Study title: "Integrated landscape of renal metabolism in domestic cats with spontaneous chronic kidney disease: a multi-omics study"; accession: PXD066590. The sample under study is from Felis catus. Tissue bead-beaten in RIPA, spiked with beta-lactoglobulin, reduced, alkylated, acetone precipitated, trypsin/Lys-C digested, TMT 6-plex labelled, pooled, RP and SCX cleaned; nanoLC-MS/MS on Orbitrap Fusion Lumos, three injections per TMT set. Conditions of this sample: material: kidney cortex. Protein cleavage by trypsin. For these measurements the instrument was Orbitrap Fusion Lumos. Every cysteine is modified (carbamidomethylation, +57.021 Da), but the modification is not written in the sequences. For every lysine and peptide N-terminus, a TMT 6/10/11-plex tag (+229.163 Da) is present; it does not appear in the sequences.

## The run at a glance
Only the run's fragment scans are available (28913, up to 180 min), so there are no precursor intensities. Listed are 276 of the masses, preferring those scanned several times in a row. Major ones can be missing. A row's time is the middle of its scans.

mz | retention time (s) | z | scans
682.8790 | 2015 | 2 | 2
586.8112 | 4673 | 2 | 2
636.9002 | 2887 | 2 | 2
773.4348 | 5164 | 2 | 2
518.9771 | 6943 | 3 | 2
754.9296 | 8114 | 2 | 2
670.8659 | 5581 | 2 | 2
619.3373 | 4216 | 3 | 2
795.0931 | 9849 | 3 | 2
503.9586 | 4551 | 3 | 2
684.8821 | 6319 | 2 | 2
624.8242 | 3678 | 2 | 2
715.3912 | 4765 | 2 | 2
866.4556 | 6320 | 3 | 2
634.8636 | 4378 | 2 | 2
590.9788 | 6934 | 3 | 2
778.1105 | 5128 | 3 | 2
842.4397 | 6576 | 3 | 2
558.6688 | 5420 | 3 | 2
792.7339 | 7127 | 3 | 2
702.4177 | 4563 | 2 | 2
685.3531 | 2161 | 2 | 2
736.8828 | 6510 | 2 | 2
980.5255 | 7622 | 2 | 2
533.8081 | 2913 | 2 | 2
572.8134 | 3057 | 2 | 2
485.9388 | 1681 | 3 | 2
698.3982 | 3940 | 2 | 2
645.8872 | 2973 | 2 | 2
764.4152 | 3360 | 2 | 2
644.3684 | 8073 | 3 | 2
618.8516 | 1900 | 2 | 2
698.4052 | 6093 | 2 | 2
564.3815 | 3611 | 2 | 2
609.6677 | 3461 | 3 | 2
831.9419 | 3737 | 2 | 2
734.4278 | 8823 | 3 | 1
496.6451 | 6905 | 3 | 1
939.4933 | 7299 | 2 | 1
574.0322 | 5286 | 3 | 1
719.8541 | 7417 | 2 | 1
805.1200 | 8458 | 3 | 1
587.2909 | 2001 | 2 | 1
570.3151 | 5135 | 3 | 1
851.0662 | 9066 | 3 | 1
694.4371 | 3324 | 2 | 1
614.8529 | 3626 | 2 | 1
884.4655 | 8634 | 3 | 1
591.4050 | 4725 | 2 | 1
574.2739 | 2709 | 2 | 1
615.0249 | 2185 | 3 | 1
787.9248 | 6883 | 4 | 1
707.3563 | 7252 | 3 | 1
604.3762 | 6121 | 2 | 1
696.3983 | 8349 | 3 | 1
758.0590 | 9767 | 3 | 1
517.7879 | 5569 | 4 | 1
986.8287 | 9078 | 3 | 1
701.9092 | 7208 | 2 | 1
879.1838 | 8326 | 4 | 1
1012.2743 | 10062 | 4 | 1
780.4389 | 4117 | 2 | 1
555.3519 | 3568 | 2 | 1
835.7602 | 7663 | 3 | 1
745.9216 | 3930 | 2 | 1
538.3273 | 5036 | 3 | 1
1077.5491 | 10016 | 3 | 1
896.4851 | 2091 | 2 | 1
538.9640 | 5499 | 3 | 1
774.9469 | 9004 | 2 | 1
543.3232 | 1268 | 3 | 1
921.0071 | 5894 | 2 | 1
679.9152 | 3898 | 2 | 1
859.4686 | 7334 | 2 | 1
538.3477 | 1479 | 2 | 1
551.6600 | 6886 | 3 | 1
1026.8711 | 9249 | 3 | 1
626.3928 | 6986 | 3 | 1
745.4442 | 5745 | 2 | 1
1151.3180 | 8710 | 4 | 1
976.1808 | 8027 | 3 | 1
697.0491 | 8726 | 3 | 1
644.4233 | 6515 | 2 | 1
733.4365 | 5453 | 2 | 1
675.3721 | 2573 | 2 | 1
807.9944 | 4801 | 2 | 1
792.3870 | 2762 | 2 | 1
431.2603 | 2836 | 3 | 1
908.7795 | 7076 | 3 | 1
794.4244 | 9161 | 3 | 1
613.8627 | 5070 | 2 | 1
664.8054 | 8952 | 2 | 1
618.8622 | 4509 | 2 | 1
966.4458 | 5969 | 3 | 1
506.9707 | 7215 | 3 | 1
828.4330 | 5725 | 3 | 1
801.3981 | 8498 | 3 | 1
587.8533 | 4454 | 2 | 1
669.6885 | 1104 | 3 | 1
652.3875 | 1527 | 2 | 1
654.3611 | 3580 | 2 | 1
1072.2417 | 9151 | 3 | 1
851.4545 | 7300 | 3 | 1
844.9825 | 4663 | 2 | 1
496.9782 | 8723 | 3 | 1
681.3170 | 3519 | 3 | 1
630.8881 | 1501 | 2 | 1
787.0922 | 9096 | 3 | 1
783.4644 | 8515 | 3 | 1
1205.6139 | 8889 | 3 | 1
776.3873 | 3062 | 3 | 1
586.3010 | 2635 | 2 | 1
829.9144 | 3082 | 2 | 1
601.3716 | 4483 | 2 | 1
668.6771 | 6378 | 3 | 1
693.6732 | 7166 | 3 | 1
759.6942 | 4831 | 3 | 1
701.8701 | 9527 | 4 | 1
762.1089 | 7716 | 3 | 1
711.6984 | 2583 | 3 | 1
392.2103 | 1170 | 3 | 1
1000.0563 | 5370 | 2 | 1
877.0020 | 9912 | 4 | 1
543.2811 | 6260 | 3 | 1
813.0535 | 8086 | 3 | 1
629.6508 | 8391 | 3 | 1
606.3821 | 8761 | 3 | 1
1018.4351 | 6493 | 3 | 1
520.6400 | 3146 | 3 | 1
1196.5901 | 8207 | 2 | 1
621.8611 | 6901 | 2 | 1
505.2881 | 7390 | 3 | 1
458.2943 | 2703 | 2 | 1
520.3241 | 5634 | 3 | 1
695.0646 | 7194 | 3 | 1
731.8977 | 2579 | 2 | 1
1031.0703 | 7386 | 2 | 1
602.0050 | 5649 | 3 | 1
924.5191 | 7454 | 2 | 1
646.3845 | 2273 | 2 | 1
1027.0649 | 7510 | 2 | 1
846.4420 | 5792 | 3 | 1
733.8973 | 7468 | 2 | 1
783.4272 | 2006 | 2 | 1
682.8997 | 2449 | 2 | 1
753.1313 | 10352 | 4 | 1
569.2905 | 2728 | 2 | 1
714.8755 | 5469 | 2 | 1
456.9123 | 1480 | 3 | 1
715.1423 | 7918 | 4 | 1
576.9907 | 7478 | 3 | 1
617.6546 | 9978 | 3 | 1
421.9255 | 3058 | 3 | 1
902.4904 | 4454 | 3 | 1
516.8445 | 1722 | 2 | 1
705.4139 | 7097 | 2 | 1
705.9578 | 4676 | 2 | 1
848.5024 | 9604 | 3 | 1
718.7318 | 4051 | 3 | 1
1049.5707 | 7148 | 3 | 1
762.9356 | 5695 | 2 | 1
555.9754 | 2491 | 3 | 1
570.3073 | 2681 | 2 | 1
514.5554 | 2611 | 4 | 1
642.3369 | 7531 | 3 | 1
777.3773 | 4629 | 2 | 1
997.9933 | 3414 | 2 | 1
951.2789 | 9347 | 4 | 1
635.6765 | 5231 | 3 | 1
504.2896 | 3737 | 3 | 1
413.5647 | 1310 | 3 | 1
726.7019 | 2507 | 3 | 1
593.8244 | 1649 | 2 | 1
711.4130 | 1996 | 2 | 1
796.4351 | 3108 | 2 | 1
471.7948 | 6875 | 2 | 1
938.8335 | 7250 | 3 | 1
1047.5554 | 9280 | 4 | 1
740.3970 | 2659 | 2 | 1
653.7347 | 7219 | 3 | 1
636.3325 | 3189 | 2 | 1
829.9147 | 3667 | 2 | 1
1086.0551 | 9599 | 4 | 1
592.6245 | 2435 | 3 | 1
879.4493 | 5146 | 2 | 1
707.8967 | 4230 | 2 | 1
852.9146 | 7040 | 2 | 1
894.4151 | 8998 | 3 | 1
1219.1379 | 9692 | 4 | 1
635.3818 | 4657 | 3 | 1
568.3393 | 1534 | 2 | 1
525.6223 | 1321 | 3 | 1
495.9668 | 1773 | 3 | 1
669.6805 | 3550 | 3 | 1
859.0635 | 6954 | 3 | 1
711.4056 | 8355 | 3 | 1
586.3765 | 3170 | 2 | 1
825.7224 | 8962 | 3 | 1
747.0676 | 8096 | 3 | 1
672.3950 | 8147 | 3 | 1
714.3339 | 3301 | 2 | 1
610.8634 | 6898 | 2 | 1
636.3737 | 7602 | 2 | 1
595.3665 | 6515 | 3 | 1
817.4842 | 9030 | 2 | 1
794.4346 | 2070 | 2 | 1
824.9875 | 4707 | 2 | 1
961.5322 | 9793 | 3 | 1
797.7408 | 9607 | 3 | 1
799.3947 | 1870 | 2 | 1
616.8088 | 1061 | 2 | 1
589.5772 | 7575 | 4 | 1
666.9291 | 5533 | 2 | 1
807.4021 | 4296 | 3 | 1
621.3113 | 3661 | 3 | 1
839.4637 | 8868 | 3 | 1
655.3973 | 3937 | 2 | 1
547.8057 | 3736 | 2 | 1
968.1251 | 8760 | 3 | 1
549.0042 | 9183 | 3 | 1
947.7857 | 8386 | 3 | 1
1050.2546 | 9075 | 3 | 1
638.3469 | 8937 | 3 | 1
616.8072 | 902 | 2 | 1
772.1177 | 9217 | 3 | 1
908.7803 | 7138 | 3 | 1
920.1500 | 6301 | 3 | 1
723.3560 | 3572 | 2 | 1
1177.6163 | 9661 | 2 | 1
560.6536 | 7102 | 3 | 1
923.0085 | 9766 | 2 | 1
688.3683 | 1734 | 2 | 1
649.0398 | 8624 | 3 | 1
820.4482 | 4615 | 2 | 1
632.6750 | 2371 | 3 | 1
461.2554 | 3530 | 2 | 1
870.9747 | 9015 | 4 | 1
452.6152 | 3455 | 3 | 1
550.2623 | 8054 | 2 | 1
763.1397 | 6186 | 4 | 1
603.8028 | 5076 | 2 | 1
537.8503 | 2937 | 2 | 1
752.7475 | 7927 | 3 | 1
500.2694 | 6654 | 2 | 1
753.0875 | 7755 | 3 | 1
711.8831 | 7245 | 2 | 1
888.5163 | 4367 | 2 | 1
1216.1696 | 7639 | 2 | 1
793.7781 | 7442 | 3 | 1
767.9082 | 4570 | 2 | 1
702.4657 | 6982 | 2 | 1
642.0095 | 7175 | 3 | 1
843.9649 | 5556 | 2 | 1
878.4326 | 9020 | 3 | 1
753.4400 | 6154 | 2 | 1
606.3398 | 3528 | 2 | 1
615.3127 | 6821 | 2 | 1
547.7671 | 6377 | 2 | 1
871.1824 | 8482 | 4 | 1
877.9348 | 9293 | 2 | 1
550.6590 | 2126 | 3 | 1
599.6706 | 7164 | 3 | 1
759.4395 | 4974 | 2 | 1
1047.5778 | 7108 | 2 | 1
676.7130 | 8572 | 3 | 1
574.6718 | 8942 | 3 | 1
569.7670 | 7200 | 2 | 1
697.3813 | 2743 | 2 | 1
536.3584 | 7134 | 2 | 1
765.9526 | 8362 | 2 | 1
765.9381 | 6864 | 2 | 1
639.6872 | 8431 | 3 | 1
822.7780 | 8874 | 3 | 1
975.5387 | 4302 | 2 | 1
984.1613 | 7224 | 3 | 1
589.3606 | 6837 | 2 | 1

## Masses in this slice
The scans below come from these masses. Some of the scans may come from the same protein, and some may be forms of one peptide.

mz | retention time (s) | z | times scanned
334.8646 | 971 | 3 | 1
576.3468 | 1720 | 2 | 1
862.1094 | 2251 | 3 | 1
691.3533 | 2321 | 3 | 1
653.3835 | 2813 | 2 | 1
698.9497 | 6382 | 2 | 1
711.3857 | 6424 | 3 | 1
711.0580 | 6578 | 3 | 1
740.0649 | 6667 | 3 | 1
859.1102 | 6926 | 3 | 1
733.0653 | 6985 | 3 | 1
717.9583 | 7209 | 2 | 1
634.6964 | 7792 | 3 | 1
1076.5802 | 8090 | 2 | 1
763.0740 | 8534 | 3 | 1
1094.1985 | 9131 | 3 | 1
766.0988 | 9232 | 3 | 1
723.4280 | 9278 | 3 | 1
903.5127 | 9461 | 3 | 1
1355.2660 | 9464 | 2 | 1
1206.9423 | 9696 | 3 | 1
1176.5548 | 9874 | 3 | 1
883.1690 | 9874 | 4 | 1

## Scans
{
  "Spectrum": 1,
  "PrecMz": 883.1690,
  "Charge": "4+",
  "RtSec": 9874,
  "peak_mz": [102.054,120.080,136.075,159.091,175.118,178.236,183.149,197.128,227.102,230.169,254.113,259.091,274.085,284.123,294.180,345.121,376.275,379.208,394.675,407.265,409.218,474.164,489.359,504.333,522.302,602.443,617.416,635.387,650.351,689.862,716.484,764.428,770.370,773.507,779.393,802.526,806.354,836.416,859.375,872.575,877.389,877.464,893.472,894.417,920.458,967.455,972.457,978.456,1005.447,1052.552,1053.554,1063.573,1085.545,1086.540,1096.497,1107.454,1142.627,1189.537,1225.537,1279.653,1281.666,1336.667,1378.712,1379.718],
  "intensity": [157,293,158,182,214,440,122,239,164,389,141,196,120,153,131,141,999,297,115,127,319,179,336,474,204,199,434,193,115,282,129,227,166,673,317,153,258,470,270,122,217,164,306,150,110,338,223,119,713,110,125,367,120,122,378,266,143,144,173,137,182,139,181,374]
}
Proposed peptide: EECGTAQPSQCPEGFELPPVILFSMDGFR via the M+2 peak
Assignment confidence: 0.90
Annotated peaks: b(7) = 1005.447; cleaved tag = 230.169; y(12) M+1 = 1379.718; y(3) = 379.208; imm(F) = 120.080; y(12)^2 = 689.862; y(7) = 859.375; b(5) = 806.354; y(8) = 972.457; b(6) = 877.389; y(1) = 175.118; y(11) = 1281.666; y(12) = 1378.712; imm(E) = 102.054; int PEG = 284.123; b(9) = 1189.537; int PPV = 294.180; int LPPV = 407.265; y(9) M+1 = 1086.540; y(9) = 1085.545

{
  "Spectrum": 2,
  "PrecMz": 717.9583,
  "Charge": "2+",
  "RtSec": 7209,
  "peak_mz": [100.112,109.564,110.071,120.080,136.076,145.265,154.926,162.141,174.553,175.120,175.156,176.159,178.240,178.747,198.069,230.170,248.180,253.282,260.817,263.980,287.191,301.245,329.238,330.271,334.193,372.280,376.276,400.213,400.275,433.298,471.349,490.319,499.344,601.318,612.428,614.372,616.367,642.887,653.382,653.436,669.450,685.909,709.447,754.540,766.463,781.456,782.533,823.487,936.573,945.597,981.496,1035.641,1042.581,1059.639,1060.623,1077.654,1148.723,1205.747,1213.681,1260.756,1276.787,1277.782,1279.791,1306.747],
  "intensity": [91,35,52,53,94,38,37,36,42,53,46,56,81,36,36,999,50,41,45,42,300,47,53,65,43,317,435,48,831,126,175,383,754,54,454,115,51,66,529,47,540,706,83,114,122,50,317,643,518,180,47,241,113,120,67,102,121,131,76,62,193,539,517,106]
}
Proposed peptide: GLVLGIYNK
Assignment confidence: 0.99
Annotated peaks: cleaved tag = 230.170; b(2) = 400.275; b(3) = 499.344; y(5) = 823.487; b(5) = 669.450; y(3) = 653.382; y(6) = 936.573; b(4) = 612.428; y(1) = 376.276; y(2) = 490.319; a(2) = 372.280; b(6) = 782.533; b(1) = 287.191; y(7) = 1035.641; b(7) = 945.597; a(3) = 471.349; y(4) = 766.463; y(8) = 1148.723; b(8) = 1059.639; a(6) = 754.540; imm(Y) = 136.076; precursor-NH3^2 = 709.447

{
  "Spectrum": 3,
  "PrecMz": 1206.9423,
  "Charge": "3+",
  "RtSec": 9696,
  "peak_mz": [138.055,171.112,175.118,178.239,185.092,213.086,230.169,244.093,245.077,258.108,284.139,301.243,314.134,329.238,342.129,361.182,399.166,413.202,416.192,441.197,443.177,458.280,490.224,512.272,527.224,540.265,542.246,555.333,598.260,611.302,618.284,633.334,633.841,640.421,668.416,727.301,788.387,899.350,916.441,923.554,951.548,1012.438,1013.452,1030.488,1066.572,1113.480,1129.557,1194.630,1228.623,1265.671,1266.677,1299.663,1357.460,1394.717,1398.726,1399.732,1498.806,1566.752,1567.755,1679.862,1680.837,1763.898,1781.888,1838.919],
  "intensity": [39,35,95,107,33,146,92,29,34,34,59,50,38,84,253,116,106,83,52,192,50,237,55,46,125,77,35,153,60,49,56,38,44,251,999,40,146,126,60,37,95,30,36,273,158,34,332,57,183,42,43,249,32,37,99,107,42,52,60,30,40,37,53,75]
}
Proposed peptide: VEPIPWDQAEGDLTPDEVVAVVNQGLQEGER
Assignment confidence: 0.99
Annotated peaks: b(4) = 668.416; y(10) = 1129.557; y(9) = 1030.488; int PDE = 342.129; a(4) = 640.421; y(12) = 1299.663; b(2) = 458.280; int PDEV = 441.197; y(11) = 1228.623; b(7) = 1066.572; b(3) = 555.333; y(7) = 788.387; int PD = 213.086; int PWDQ = 527.224; y(3) = 361.182; y(13) M+1 = 1399.732; int PWD = 399.166; y(13) = 1398.726; b(6) = 951.548; y(1) = 175.118; cleaved tag = 230.169; b(1) = 329.238; int PDEVV = 540.265; y(17) = 1838.919; y(8) = 916.441; int PWDQA = 598.260; b(12) M+1 = 1567.755; int PW = 284.139; b(8) = 1194.630; y(5) = 618.284; y(4) = 490.224; b(12) = 1566.752; a(1) = 301.243; int TPDE = 443.177; int PDEVVA = 611.302; b(9) M+1 = 1266.677; b(9) = 1265.671; int PWDQAE = 727.301; int TPD = 314.134; a(6) = 923.554; b(10) = 1394.717; y(9)-NH3 = 1013.452; int VA = 171.112; int DE = 245.077; int QE = 258.108; int PD-CO = 185.092; int DQ = 244.093

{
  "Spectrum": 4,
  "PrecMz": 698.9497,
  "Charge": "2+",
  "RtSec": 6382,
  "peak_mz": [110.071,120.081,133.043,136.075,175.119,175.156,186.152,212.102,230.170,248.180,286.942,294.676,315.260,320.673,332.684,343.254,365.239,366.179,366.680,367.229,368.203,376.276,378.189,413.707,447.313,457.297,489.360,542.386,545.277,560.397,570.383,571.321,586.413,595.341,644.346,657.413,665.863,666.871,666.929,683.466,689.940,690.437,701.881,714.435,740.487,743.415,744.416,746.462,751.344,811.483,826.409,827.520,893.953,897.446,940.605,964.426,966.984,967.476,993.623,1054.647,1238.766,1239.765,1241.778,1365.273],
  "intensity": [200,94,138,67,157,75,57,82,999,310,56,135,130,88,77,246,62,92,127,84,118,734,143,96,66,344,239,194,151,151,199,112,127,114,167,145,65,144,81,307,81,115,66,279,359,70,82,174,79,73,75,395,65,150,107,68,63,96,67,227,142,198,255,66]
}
Proposed peptide: LNISGPPLK
Assignment confidence: 0.99
Annotated peaks: cleaved tag = 230.170; y(1) = 376.276; y(6) = 827.520; y(5) = 740.487; b(2) = 457.297; y(4) = 683.466; b(5) = 714.435; b(1) = 343.254; y(2) = 489.360; y(8) = 1054.647; b(3) = 570.383; a(3) = 542.386; b(4) = 657.413; a(1) = 315.260; y(3) = 586.413; precursor-NH3^2 = 690.437; y(7) = 940.605; precursor-H2O^2 = 689.940; b(6) = 811.483

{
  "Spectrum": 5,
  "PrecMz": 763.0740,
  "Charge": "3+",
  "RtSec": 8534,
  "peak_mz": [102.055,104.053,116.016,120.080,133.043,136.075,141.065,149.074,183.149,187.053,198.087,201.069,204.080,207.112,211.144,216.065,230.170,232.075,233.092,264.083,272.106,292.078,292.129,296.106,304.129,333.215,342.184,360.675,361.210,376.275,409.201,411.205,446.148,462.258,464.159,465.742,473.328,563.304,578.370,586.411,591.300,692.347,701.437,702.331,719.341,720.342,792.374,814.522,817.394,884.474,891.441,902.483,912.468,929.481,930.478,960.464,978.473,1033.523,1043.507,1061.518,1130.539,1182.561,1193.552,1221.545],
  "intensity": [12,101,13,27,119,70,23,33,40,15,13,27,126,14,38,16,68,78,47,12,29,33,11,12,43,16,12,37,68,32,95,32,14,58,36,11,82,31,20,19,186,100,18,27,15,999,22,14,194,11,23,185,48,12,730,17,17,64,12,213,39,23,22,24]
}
Proposed peptide: MQDTSVSFGYQLDLPK
Assignment confidence: 0.90
Annotated peaks: imm(M) = 104.053; y(2) = 473.328; imm(Y) = 136.075; b(1) = 361.210; cleaved tag = 230.170; y(1) = 376.275; imm(F) = 120.080; b(6) = 891.441; b(9) = 1182.561; b(5) = 792.374; y(3) = 586.411; y(4) = 701.437; b(7)-H2O = 960.464; b(7) = 978.473; a(1) = 333.215; y(5) = 814.522

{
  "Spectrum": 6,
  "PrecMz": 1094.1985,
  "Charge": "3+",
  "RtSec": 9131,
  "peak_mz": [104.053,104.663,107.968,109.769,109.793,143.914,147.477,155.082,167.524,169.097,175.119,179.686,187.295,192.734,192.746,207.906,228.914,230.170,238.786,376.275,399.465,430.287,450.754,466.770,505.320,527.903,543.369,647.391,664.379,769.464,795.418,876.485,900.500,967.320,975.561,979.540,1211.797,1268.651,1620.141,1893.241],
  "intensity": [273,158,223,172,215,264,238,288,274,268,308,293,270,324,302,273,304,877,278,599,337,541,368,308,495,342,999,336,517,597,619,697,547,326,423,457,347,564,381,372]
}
Proposed peptide: SLLPEMMNADMDAVDAENQVELEEK via the M+1 peak
Assignment confidence: 0.85
Annotated peaks: b(3) = 543.369; cleaved tag = 230.170; y(5) = 876.485; y(1) = 376.275; b(5) = 769.464; b(6) = 900.500; b(2) = 430.287; y(2) = 505.320; y(6) = 975.561; imm(M) = 104.053

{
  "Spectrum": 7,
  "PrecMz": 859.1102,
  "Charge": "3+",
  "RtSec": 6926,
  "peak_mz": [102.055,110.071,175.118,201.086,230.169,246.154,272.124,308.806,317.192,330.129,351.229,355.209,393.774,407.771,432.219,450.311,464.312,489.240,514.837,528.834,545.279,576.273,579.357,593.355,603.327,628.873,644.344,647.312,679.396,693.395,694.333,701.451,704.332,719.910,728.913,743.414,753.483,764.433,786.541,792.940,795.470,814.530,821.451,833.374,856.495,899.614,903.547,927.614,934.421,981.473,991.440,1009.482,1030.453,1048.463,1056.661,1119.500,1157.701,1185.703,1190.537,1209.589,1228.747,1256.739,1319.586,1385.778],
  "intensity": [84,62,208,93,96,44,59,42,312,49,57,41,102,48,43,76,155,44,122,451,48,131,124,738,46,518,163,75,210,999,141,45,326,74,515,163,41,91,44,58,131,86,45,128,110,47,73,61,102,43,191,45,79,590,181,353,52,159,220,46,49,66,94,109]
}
Proposed peptide: RLTTIIEEAEAAGGTEGASGDAAR
Assignment confidence: 0.99
Annotated peaks: b(10)^2 = 693.395; b(8)^2 = 593.355; y(12) = 1048.463; b(9)^2 = 628.873; b(11)^2 = 728.913; b(7)^2 = 528.834; y(13) = 1119.500; y(8) = 704.332; y(3) = 317.192; y(14) = 1190.537; y(1) = 175.118; y(11) = 991.440; b(7) = 1056.661; b(8) = 1185.703; b(6)^2 = 464.312; y(6) = 576.273; y(9) = 833.374; b(10) = 1385.778; y(10) = 934.421; cleaved tag = 230.169; y(15) = 1319.586; int EA = 201.086; b(12)^2 = 764.433; b(5) = 814.530; imm(E) = 102.055; y(12)-H2O = 1030.453; y(7) = 647.312; b(11)-H2O^2 = 719.910; b(9) = 1256.739; b(6) = 927.614; int AEA = 272.124; b(13)^2 = 792.940; b(4)^2 = 351.229; a(8) = 1157.701; int EEA = 330.129; a(9) = 1228.747; b(5)^2 = 407.771; b(4) = 701.451; b(14)^2 = 821.451; a(5) = 786.541; y(2) = 246.154; y(5) = 489.240; y(4) = 432.219

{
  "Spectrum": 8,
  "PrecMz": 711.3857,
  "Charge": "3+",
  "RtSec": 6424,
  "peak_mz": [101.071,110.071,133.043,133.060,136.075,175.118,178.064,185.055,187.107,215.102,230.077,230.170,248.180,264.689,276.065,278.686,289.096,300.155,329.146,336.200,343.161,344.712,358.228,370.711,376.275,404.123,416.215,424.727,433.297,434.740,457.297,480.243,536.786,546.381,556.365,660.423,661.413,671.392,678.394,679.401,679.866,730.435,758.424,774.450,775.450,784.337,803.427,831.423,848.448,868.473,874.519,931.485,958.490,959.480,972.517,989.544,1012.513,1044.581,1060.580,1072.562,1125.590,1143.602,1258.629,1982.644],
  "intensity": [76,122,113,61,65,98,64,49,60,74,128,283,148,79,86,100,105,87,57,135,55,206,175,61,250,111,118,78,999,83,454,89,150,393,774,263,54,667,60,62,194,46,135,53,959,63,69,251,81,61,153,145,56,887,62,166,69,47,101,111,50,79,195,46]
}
Proposed peptide: QVVDCQLADVN(+0.98)NIGK
Assignment confidence: 0.60
Not ruled out: QVVDCQLADVNN(+0.98)IGK [0.35]
The peaks do not settle the modification site.
Annotated peaks (best match): y(2) = 433.297; y(5) = 775.450; b(6) = 959.480; b(3) = 556.365; b(4) = 671.392; b(2) = 457.297; y(3) = 546.381; cleaved tag = 230.170; y(4) = 660.423; b(5) = 831.423; y(1) = 376.275; b(9) = 1258.629; b(1) = 358.228; y(7) = 989.544; y(6) = 874.519; a(6) = 931.485; y(5)-NH3 = 758.424; int N(+0.98)N = 230.077; imm(C(cam)) = 133.043; b(7) = 1072.562; int DCQ = 404.123; int CQ = 289.096; y(8) = 1060.580; int LAD = 300.155; int DC = 276.065; b(8) = 1143.602; imm(Q) = 101.071; int VD = 215.102; a(5) = 803.427; y(7)-NH3 = 972.517; int VD-CO = 187.107; int VN(+0.98)N = 329.146; int N(+0.98)NI = 343.161; b(8)-H2O = 1125.590

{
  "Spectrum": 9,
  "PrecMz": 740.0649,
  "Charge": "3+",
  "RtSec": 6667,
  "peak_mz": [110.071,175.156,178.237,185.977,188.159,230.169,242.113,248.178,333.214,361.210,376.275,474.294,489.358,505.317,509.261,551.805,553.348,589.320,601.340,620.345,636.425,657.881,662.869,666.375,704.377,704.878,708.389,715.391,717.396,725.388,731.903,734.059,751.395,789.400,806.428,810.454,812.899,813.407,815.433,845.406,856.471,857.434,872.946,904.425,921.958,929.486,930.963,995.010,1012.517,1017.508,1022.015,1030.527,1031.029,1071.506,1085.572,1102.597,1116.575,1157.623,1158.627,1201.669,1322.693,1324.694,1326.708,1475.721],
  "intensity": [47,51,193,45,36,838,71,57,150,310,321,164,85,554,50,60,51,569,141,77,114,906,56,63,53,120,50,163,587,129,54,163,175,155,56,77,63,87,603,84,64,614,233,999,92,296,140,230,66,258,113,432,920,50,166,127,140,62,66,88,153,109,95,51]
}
Proposed peptide: MLDAEDIVGTARPDEK
Assignment confidence: 0.99
Annotated peaks: b(6) = 904.425; y(10)^2 = 657.881; cleaved tag = 230.169; b(14)^2 = 857.434; y(13)^2 = 815.433; y(4) = 717.396; b(3) = 589.320; y(2) = 505.317; y(1) = 376.275; b(1) = 361.210; y(15)^2 = 929.486; b(7) = 1017.508; y(14)^2 = 872.946; b(12)^2 = 751.395; y(8)-NH3 = 1085.572; b(2) = 474.294; y(11)^2 = 715.391; precursor-H2O^3 = 734.059; b(5) = 789.400; a(1) = 333.214; y(9)^2 = 601.340; b(8) = 1116.575; y(8) = 1102.597; b(15)^2 = 921.958; y(9) = 1201.669; y(3) = 620.345; y(5)-NH3 = 856.471; y(8)^2 = 551.805; y(13)-H2O^2 = 806.428

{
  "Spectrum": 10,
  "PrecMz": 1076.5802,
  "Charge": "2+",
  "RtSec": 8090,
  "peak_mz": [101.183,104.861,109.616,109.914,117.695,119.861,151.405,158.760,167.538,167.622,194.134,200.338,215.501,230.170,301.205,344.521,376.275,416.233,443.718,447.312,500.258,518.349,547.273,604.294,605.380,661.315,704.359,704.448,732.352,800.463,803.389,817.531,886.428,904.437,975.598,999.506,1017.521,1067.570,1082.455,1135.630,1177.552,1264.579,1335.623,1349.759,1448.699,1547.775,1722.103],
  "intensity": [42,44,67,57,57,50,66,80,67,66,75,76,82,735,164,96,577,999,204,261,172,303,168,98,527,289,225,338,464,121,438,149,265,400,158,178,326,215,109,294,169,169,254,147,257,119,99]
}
Proposed peptide: ADMGGAATICSAIVSAAK
Assignment confidence: 0.99
Annotated peaks: b(2) = 416.233; cleaved tag = 230.170; y(1) = 376.275; y(4) = 605.380; b(6) = 732.352; b(7) = 803.389; b(8) = 904.437; y(5) = 704.448; b(9) = 1017.521; y(3) = 518.349; y(9) = 1135.630; b(5) = 661.315; b(8)-H2O = 886.428; y(2) = 447.312; b(13) = 1448.699; b(12) = 1335.623; a(6) = 704.359; precursor-H2O^2 = 1067.570; b(9)-H2O = 999.506; b(10) = 1177.552; b(11) = 1264.579; b(3) = 547.273; b(1) = 301.205; y(8) = 975.598; y(6) = 817.531; y(11) = 1349.759; b(14) = 1547.775; b(4) = 604.294

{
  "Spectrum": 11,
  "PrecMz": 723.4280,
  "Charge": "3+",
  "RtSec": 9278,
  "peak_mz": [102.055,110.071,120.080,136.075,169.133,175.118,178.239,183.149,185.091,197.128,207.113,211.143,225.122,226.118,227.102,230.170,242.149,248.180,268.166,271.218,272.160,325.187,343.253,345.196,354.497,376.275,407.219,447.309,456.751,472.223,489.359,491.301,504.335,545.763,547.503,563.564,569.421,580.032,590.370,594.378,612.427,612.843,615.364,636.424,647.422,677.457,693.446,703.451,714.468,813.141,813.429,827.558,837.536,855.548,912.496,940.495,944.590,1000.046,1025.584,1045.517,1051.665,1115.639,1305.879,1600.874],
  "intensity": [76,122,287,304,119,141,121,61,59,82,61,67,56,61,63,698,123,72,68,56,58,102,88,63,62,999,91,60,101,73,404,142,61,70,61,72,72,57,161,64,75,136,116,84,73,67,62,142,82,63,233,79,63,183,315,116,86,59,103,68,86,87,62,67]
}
Proposed peptide: N(+0.98)GPVSAGVIQALQLVDK
Assignment confidence: 0.99
Annotated peaks: y(1) = 376.275; cleaved tag = 230.170; b(8) = 912.496; b(7) = 813.429; y(3) = 590.370; y(4) = 703.451; y(2) = 491.301; b(9) = 1025.584; y(6) = 944.590; b(1) = 345.196

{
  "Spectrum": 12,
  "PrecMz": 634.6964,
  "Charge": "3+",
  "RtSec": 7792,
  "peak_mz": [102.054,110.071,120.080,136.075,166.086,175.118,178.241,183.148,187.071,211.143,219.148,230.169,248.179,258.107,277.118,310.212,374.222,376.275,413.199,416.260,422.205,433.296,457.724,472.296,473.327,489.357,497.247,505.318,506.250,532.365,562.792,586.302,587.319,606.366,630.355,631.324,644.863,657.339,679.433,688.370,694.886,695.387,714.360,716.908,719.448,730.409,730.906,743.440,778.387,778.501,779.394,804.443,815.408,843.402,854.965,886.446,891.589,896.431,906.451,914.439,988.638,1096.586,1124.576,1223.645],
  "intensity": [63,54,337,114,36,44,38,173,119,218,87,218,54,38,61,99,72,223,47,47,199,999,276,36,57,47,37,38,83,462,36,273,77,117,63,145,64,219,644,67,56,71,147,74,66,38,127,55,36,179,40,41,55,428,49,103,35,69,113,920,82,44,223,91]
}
Proposed peptide: GSPN(+0.98)AGEAPLVFVGK
Assignment confidence: 0.98
Annotated peaks: y(2) = 433.296; b(8) = 914.439; y(4) = 679.433; y(3) = 532.365; b(7) = 843.402; imm(F) = 120.080; b(4) = 586.302; b(10) = 1124.576; y(1) = 376.275; b(5) = 657.339; cleaved tag = 230.169; int PL = 211.143; y(5) = 778.501; int PL-CO = 183.148; b(6) = 714.360; int N(+0.98)A = 187.071; a(8) = 886.446; int PLV = 310.212; b(11) = 1223.645; y(7) = 988.638; b(2) = 374.222; b(8)-H2O = 896.431; imm(E) = 102.054; a(7) = 815.408; a(10) = 1096.586; int AGE = 258.107; y(6) = 891.589

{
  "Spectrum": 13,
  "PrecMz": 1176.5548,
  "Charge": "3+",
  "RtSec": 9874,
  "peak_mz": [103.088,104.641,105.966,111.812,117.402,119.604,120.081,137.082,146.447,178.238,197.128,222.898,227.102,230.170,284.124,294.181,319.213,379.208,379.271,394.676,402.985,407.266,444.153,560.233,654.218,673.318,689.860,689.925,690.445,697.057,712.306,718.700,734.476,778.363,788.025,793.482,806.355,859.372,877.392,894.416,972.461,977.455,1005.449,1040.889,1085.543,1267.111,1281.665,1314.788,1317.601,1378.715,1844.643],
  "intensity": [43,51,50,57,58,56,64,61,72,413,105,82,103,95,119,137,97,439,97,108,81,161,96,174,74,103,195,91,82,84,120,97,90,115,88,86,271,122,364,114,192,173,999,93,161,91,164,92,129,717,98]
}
Proposed peptide: EECGTAQPSQCPEGFELPPVILFSMDGFR
Assignment confidence: 0.90
Annotated peaks: b(7) = 1005.449; y(12) = 1378.715; y(3) = 379.208; b(6) = 877.392; b(5) = 806.355; y(12)^2 = 689.860; y(8) = 972.461; int PEGFE = 560.233; a(7) = 977.455; y(11) = 1281.665; int LPPV = 407.266; y(9) = 1085.543; int PPV = 294.181; b(10) = 1317.601; y(7) = 859.372; y(6) = 712.306; int PEG = 284.124; a(5) = 778.363; int PV = 197.128; int PE = 227.102; int PEGFEL = 673.318; int CPEG = 444.153; cleaved tag = 230.170; imm(F) = 120.081

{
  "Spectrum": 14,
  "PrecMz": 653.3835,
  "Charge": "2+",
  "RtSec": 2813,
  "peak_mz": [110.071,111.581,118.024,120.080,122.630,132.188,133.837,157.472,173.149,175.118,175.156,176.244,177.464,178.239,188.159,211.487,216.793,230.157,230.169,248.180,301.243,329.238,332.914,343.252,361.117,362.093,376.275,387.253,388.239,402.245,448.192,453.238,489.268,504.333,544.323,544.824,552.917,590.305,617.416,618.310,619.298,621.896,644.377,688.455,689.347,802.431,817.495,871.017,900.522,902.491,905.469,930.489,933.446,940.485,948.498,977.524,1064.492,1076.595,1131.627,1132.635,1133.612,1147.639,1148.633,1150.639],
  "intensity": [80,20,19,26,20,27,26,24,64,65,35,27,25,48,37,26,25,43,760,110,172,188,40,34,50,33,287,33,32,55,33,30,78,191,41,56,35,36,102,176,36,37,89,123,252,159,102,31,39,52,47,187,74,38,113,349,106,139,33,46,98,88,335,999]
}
Proposed peptide: MQEAIQK
Assignment confidence: 0.95
Annotated peaks: cleaved tag = 230.169; y(1) = 376.275; b(4) = 689.347; y(2) = 504.333; b(6) = 930.489; b(3) = 618.310; b(5) = 802.431; y(4) = 688.455; y(3) = 617.416; y(5) = 817.495; precursor-H2O^2 = 644.377; b(2) = 489.268; a(6) = 902.491

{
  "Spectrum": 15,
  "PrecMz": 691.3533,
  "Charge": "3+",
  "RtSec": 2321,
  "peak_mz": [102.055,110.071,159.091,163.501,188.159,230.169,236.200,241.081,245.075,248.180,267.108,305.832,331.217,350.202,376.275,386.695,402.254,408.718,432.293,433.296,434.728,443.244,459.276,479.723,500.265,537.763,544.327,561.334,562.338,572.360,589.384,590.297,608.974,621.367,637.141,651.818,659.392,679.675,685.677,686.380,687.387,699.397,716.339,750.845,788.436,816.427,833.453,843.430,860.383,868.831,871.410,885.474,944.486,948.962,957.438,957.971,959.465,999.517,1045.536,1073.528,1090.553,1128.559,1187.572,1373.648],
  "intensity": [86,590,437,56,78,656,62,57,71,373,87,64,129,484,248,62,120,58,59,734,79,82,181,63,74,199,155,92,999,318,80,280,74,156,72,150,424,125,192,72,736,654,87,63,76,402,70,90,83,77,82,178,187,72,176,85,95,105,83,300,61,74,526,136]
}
Proposed peptide: TAGIDEQENWHEGK
Assignment confidence: 0.99
Annotated peaks: y(3) = 562.338; b(5) = 687.387; y(2) = 433.296; cleaved tag = 230.169; y(4) = 699.397; imm(H) = 110.071; b(9) = 1187.572; y(4)^2 = 350.202; imm(W) = 159.091; a(5) = 659.392; b(6) = 816.427; b(4) = 572.360; b(8) = 1073.528; y(1) = 376.275; precursor-NH3^3 = 685.677; b(7) = 944.486; b(3) = 459.276; y(5) = 885.474; y(3)-H2O = 544.327; b(10) = 1373.648; b(1) = 331.217; b(2) = 402.254; y(6) = 999.517; int HE = 267.108; imm(E) = 102.055; a(8) = 1045.536; y(13)^2 = 871.410; y(5)^2 = 443.244; y(5)-NH3^2 = 434.728; a(6) = 788.436; y(6)^2 = 500.265; y(7) = 1128.559; int DE = 245.075; y(10)^2 = 750.845

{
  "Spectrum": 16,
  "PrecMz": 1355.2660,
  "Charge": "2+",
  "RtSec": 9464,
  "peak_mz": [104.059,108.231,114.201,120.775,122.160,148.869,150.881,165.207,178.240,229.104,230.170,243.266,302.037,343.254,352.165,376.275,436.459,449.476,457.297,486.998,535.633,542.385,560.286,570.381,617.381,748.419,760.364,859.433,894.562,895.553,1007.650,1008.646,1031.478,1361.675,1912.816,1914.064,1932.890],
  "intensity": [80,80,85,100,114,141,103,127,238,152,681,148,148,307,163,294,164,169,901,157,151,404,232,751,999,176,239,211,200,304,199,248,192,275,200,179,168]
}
Proposed peptide: LNLPINIVGLAPLCENMPSGK via the M+1 peak
Assignment confidence: 0.90
Annotated peaks: y(4) = 617.381; b(2) = 457.297; b(3) = 570.381; cleaved tag = 230.170; a(3) = 542.385; b(1) = 343.254; y(1) = 376.275; y(10) = 1361.675; b(7) M+1 = 1008.646; b(6) = 894.562; b(7) = 1007.650; y(5) = 748.419

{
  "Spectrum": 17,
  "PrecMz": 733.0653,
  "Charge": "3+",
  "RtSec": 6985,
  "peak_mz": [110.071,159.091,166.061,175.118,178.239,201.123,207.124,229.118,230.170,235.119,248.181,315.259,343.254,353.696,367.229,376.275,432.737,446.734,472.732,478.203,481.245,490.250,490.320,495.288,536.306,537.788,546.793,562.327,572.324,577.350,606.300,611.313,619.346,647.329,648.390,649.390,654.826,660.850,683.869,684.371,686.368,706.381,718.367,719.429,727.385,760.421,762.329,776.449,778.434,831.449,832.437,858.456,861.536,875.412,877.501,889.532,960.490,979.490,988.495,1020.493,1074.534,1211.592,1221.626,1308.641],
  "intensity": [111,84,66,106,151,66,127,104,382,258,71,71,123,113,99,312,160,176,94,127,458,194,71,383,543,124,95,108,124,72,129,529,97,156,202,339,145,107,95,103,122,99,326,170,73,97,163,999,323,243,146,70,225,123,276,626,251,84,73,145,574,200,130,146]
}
Proposed peptide: HQPNWSLEVVELCK
Assignment confidence: 0.99
Annotated peaks: y(2) = 536.306; b(8)^2 = 611.313; b(6)-H2O^2 = 481.245; b(2) = 495.288; cleaved tag = 230.170; y(3) = 649.390; y(4) = 778.434; y(1) = 376.275; y(5) = 877.501; b(12)^2 = 831.449; b(6)^2 = 490.250; b(5)^2 = 446.734; b(8) = 1221.626; b(7)-H2O^2 = 537.788; b(4)^2 = 353.696; imm(H) = 110.071; b(9)^2 = 660.850; b(4) = 706.381; b(1) = 367.229; y(4)-H2O = 760.421; b(7)^2 = 546.793; b(6) = 979.490; imm(W) = 159.091; precursor-NH3^3 = 727.385

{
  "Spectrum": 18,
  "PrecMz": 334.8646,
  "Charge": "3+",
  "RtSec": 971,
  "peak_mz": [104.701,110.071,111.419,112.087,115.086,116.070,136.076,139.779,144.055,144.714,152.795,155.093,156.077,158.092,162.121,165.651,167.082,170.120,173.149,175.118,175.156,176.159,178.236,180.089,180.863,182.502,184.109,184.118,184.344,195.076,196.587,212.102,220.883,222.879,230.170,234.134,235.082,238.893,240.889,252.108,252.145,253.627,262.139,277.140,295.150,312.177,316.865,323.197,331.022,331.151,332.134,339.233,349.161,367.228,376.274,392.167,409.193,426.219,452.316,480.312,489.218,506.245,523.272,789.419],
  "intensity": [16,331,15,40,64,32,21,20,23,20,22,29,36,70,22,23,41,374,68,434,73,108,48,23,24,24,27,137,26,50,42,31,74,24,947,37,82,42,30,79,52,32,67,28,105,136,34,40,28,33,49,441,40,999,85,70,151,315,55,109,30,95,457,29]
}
Proposed peptide: no reliable match

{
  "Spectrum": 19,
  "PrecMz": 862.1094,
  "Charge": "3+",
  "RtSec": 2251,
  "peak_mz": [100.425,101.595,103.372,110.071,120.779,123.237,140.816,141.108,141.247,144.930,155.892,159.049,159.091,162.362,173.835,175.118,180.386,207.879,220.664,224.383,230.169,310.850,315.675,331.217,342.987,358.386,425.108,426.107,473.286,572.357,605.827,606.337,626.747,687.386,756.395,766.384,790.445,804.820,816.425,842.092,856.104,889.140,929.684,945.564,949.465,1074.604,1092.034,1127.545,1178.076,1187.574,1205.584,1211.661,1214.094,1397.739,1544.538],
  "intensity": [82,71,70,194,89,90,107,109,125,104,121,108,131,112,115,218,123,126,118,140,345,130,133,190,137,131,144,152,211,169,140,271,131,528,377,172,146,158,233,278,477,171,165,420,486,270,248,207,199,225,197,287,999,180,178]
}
Compared with scan 15, this peptide measures about 512.27 Da heavier. Shared peaks include that scan's b(1), b(4), b(5), b(6) and b(9). Shifted by that mass, divided by the ion's charge: that scan's y(2) to 945.564 (y(6) here), y(3) to 1074.604 (y(7) here), y(4) to 1211.661 (y(8) here), y(4)^2 to 606.337 (y(8)^2 here), y(5) to 1397.739 (y(9) here).
Proposed peptide: TAGIDEQENWHEGKENIR
Assignment confidence: 0.99
Annotated peaks: b(5) = 687.386; y(13)^2 = 949.465; precursor-H2O^3 = 856.104; y(6) = 945.564; y(10)^2 = 756.395; cleaved tag = 230.169; y(8) = 1211.661; y(8)^2 = 606.337; y(7) = 1074.604; b(15)^2 = 1092.034; b(6) = 816.425; b(9) = 1187.574; y(1) = 175.118; y(6)^2 = 473.286; y(17)^2 = 1127.545; b(17)^2 = 1205.584; imm(H) = 110.071; b(1) = 331.217; y(9) = 1397.739; b(4) = 572.357; imm(W) = 159.091

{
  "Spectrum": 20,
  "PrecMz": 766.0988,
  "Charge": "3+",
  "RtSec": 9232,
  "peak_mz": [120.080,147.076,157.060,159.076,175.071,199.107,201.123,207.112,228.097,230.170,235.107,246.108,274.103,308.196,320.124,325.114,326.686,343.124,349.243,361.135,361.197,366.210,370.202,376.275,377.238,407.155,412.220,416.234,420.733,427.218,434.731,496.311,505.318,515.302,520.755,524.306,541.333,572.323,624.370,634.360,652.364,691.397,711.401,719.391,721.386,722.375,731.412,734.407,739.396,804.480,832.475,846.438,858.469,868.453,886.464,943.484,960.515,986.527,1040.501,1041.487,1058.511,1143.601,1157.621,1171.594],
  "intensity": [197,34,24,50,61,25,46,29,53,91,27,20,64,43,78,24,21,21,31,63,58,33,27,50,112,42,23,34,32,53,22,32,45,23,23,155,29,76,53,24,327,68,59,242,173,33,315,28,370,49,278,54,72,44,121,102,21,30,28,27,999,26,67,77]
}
Proposed peptide: ADVGFLPPLPTLDPEEK
Assignment confidence: 0.99
Annotated peaks: y(4) = 731.412; b(6) = 832.475; b(5) = 719.391; imm(F) = 120.080; cleaved tag = 230.170; b(4) = 572.323; a(5) = 691.397; y(8) = 1157.621; y(5) = 846.438; int PTLD = 427.218; y(1) = 376.275; a(6) = 804.480; y(2) = 505.318; int LPP = 308.196; b(2) = 416.234; y(4)^2 = 366.210; y(3) = 634.360; b(3) = 515.302

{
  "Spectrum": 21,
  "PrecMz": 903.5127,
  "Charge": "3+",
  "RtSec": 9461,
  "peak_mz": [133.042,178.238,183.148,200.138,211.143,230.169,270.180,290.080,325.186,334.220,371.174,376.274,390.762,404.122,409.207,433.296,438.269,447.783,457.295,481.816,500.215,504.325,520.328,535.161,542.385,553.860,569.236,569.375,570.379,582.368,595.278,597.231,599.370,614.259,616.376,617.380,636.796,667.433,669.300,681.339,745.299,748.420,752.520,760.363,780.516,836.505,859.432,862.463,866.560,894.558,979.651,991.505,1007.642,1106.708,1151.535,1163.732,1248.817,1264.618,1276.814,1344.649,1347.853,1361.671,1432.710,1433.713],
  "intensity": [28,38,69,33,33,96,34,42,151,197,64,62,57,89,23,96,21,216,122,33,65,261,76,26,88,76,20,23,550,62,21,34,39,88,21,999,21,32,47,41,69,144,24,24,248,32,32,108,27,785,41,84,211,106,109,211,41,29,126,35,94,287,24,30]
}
Proposed peptide: LNLPINIVGLAPLCENMPSGK
Assignment confidence: 0.99
Annotated peaks: y(4) = 617.380; b(6) = 894.558; b(3) = 570.379; y(10) = 1361.671; b(5) = 780.516; b(7) = 1007.642; b(9) = 1163.732; int NLP = 325.186; y(5) = 748.420; b(10) = 1276.814; b(2) = 457.295; y(8) = 1151.535; y(6) = 862.463; b(8) = 1106.708; y(2) = 433.296; cleaved tag = 230.169; b(11) = 1347.853; int CEN = 404.122; int PLCEN = 614.259; a(3) = 542.385; y(7) = 991.505; y(3) = 520.328; int LP-CO = 183.148; int PLCENM = 745.299; int PLCE = 500.215; int PLC = 371.174; y(1) = 376.274; int CE = 290.080; a(10) = 1248.817; y(10)^2 = 681.339; a(7) = 979.651; y(4)-H2O = 599.370; y(10)-NH3 = 1344.649; int IVG = 270.180; int LP = 211.143; b(4) = 667.433; y(11) M+1 = 1433.713; y(9) = 1264.618; imm(C(cam)) = 133.042; a(6) = 866.560; int CENM = 535.161; y(11) = 1432.710; a(5) = 752.520; int NLPI = 438.269

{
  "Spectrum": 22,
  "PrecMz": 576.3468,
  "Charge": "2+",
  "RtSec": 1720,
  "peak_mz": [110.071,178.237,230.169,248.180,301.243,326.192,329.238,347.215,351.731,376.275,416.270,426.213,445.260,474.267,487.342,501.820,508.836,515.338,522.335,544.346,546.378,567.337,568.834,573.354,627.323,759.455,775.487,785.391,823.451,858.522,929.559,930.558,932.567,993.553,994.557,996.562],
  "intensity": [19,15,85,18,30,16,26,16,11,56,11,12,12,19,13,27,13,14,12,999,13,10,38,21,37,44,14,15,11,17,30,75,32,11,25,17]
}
Proposed peptide: VSVGGM(+15.99)K
Assignment confidence: 0.90
Annotated peaks: precursor-CH4SO^2 = 544.346; cleaved tag = 230.169; y(1) = 376.275; y(6)-CH4SO = 759.455; a(1) = 301.243; b(1) = 329.238; y(4)-CH4SO = 573.354; b(3) = 515.338; a(3) = 487.342; b(2) = 416.270; y(6) = 823.451; precursor-H2O^2 = 567.337

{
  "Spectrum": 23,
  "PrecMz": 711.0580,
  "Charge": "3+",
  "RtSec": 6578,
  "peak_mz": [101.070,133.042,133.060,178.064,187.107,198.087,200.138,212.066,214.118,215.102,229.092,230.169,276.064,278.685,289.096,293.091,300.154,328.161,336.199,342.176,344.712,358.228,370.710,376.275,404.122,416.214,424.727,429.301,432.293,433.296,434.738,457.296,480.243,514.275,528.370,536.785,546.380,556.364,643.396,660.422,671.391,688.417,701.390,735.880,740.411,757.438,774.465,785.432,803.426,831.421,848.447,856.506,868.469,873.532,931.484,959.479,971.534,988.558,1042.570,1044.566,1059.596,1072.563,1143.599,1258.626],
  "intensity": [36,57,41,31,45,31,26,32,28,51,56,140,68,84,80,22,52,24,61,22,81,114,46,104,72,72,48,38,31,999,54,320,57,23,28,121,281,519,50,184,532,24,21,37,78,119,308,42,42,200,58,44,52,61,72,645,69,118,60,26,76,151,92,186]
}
Proposed peptide: QVVDCQLADVNNIGK
Assignment confidence: 0.99
Annotated peaks: y(2) = 433.296; b(6) = 959.479; b(4) = 671.391; b(3) = 556.364; b(2) = 457.296; y(5) = 774.465; y(3) = 546.380; b(5) = 831.421; b(9) = 1258.626; y(4) = 660.422; b(7) = 1072.563; cleaved tag = 230.169; y(5)-NH3 = 757.438; y(7) = 988.558; b(1) = 358.228; y(1) = 376.275; b(8) = 1143.599; int CQ = 289.096; y(8) = 1059.596; int DCQ = 404.122; a(6) = 931.484; y(7)-NH3 = 971.534; int DC = 276.064; y(6) = 873.532; y(8)-NH3 = 1042.570; imm(C(cam)) = 133.042; int NN = 229.092; int LAD = 300.154; int VD = 215.102; y(4)-NH3 = 643.396; int VD-CO = 187.107; y(6)-NH3 = 856.506; a(5) = 803.426; a(2) = 429.301; imm(Q) = 101.070; int VN = 214.118; a(3) = 528.370; a(7) = 1044.566; int VNN = 328.161; int NNI = 342.176

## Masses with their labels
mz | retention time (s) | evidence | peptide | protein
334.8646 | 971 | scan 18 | unknown | -
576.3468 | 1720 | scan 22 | VSVGGM(+15.99)K | CFB
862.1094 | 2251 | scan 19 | TAGIDEQENWHEGKENIR | LAP3
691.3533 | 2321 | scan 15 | TAGIDEQENWHEGK | LAP3
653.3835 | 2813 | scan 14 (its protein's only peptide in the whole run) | MQEAIQK | BORCS7 (rests on one peptide)
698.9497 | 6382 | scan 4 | LNISGPPLK | LAP3
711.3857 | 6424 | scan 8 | QVVDCQLADVN(+0.98)NIGK (site uncertain) | LAP3
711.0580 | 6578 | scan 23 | QVVDCQLADVNNIGK | LAP3
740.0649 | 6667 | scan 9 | MLDAEDIVGTARPDEK | ACTN1
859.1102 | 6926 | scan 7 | RLTTIIEEAEAAGGTEGASGDAAR | EPPK1
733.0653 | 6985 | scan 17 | HQPNWSLEVVELCK | ADA
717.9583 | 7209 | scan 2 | GLVLGIYNK | LAP3
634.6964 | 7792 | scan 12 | GSPN(+0.98)AGEAPLVFVGK | LAP3
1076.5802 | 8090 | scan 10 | ADMGGAATICSAIVSAAK | LAP3
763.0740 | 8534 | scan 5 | MQDTSVSFGYQLDLPK | TOMM40
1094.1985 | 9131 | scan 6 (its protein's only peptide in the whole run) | SLLPEMMNADMDAVDAENQVELEEK via the M+1 peak | SCOC (rests on one peptide)
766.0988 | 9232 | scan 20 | ADVGFLPPLPTLDPEEK | AFM
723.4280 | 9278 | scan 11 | N(+0.98)GPVSAGVIQALQLVDK | ENPP3
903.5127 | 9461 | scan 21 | LNLPINIVGLAPLCENMPSGK | LAP3
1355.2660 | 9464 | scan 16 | LNLPINIVGLAPLCENMPSGK via the M+1 peak | LAP3
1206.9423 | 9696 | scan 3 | VEPIPWDQAEGDLTPDEVVAVVNQGLQEGER | ADA
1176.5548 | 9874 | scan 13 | EECGTAQPSQCPEGFELPPVILFSMDGFR | ENPP3
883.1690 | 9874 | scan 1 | EECGTAQPSQCPEGFELPPVILFSMDGFR via the M+2 peak | ENPP3

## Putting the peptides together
- Scans 1, 11 and 13: 2 peptides of Ectonucleotide pyrophosphatase/phosphodiesterase family member 3 (ENPP3, A0ABI7XG65). These scans cover residues 142-170 and 331-347 of its 874 residues.
- Scans 2, 4, 8, 10, 12, 15, 16, 19, 21 and 23: 8 peptides of Cytosol aminopeptidase (LAP3, A0ABI7ZFA4). These scans cover residues 35-43, 71-79, 105-122, 268-282, 304-342 and 441-455 of its 519 residues.
- Scans 3 and 17: 2 peptides of Adenosine deaminase (ADA, A0ABI7YI20). These scans cover residues 112-142 and 157-170 of its 363 residues.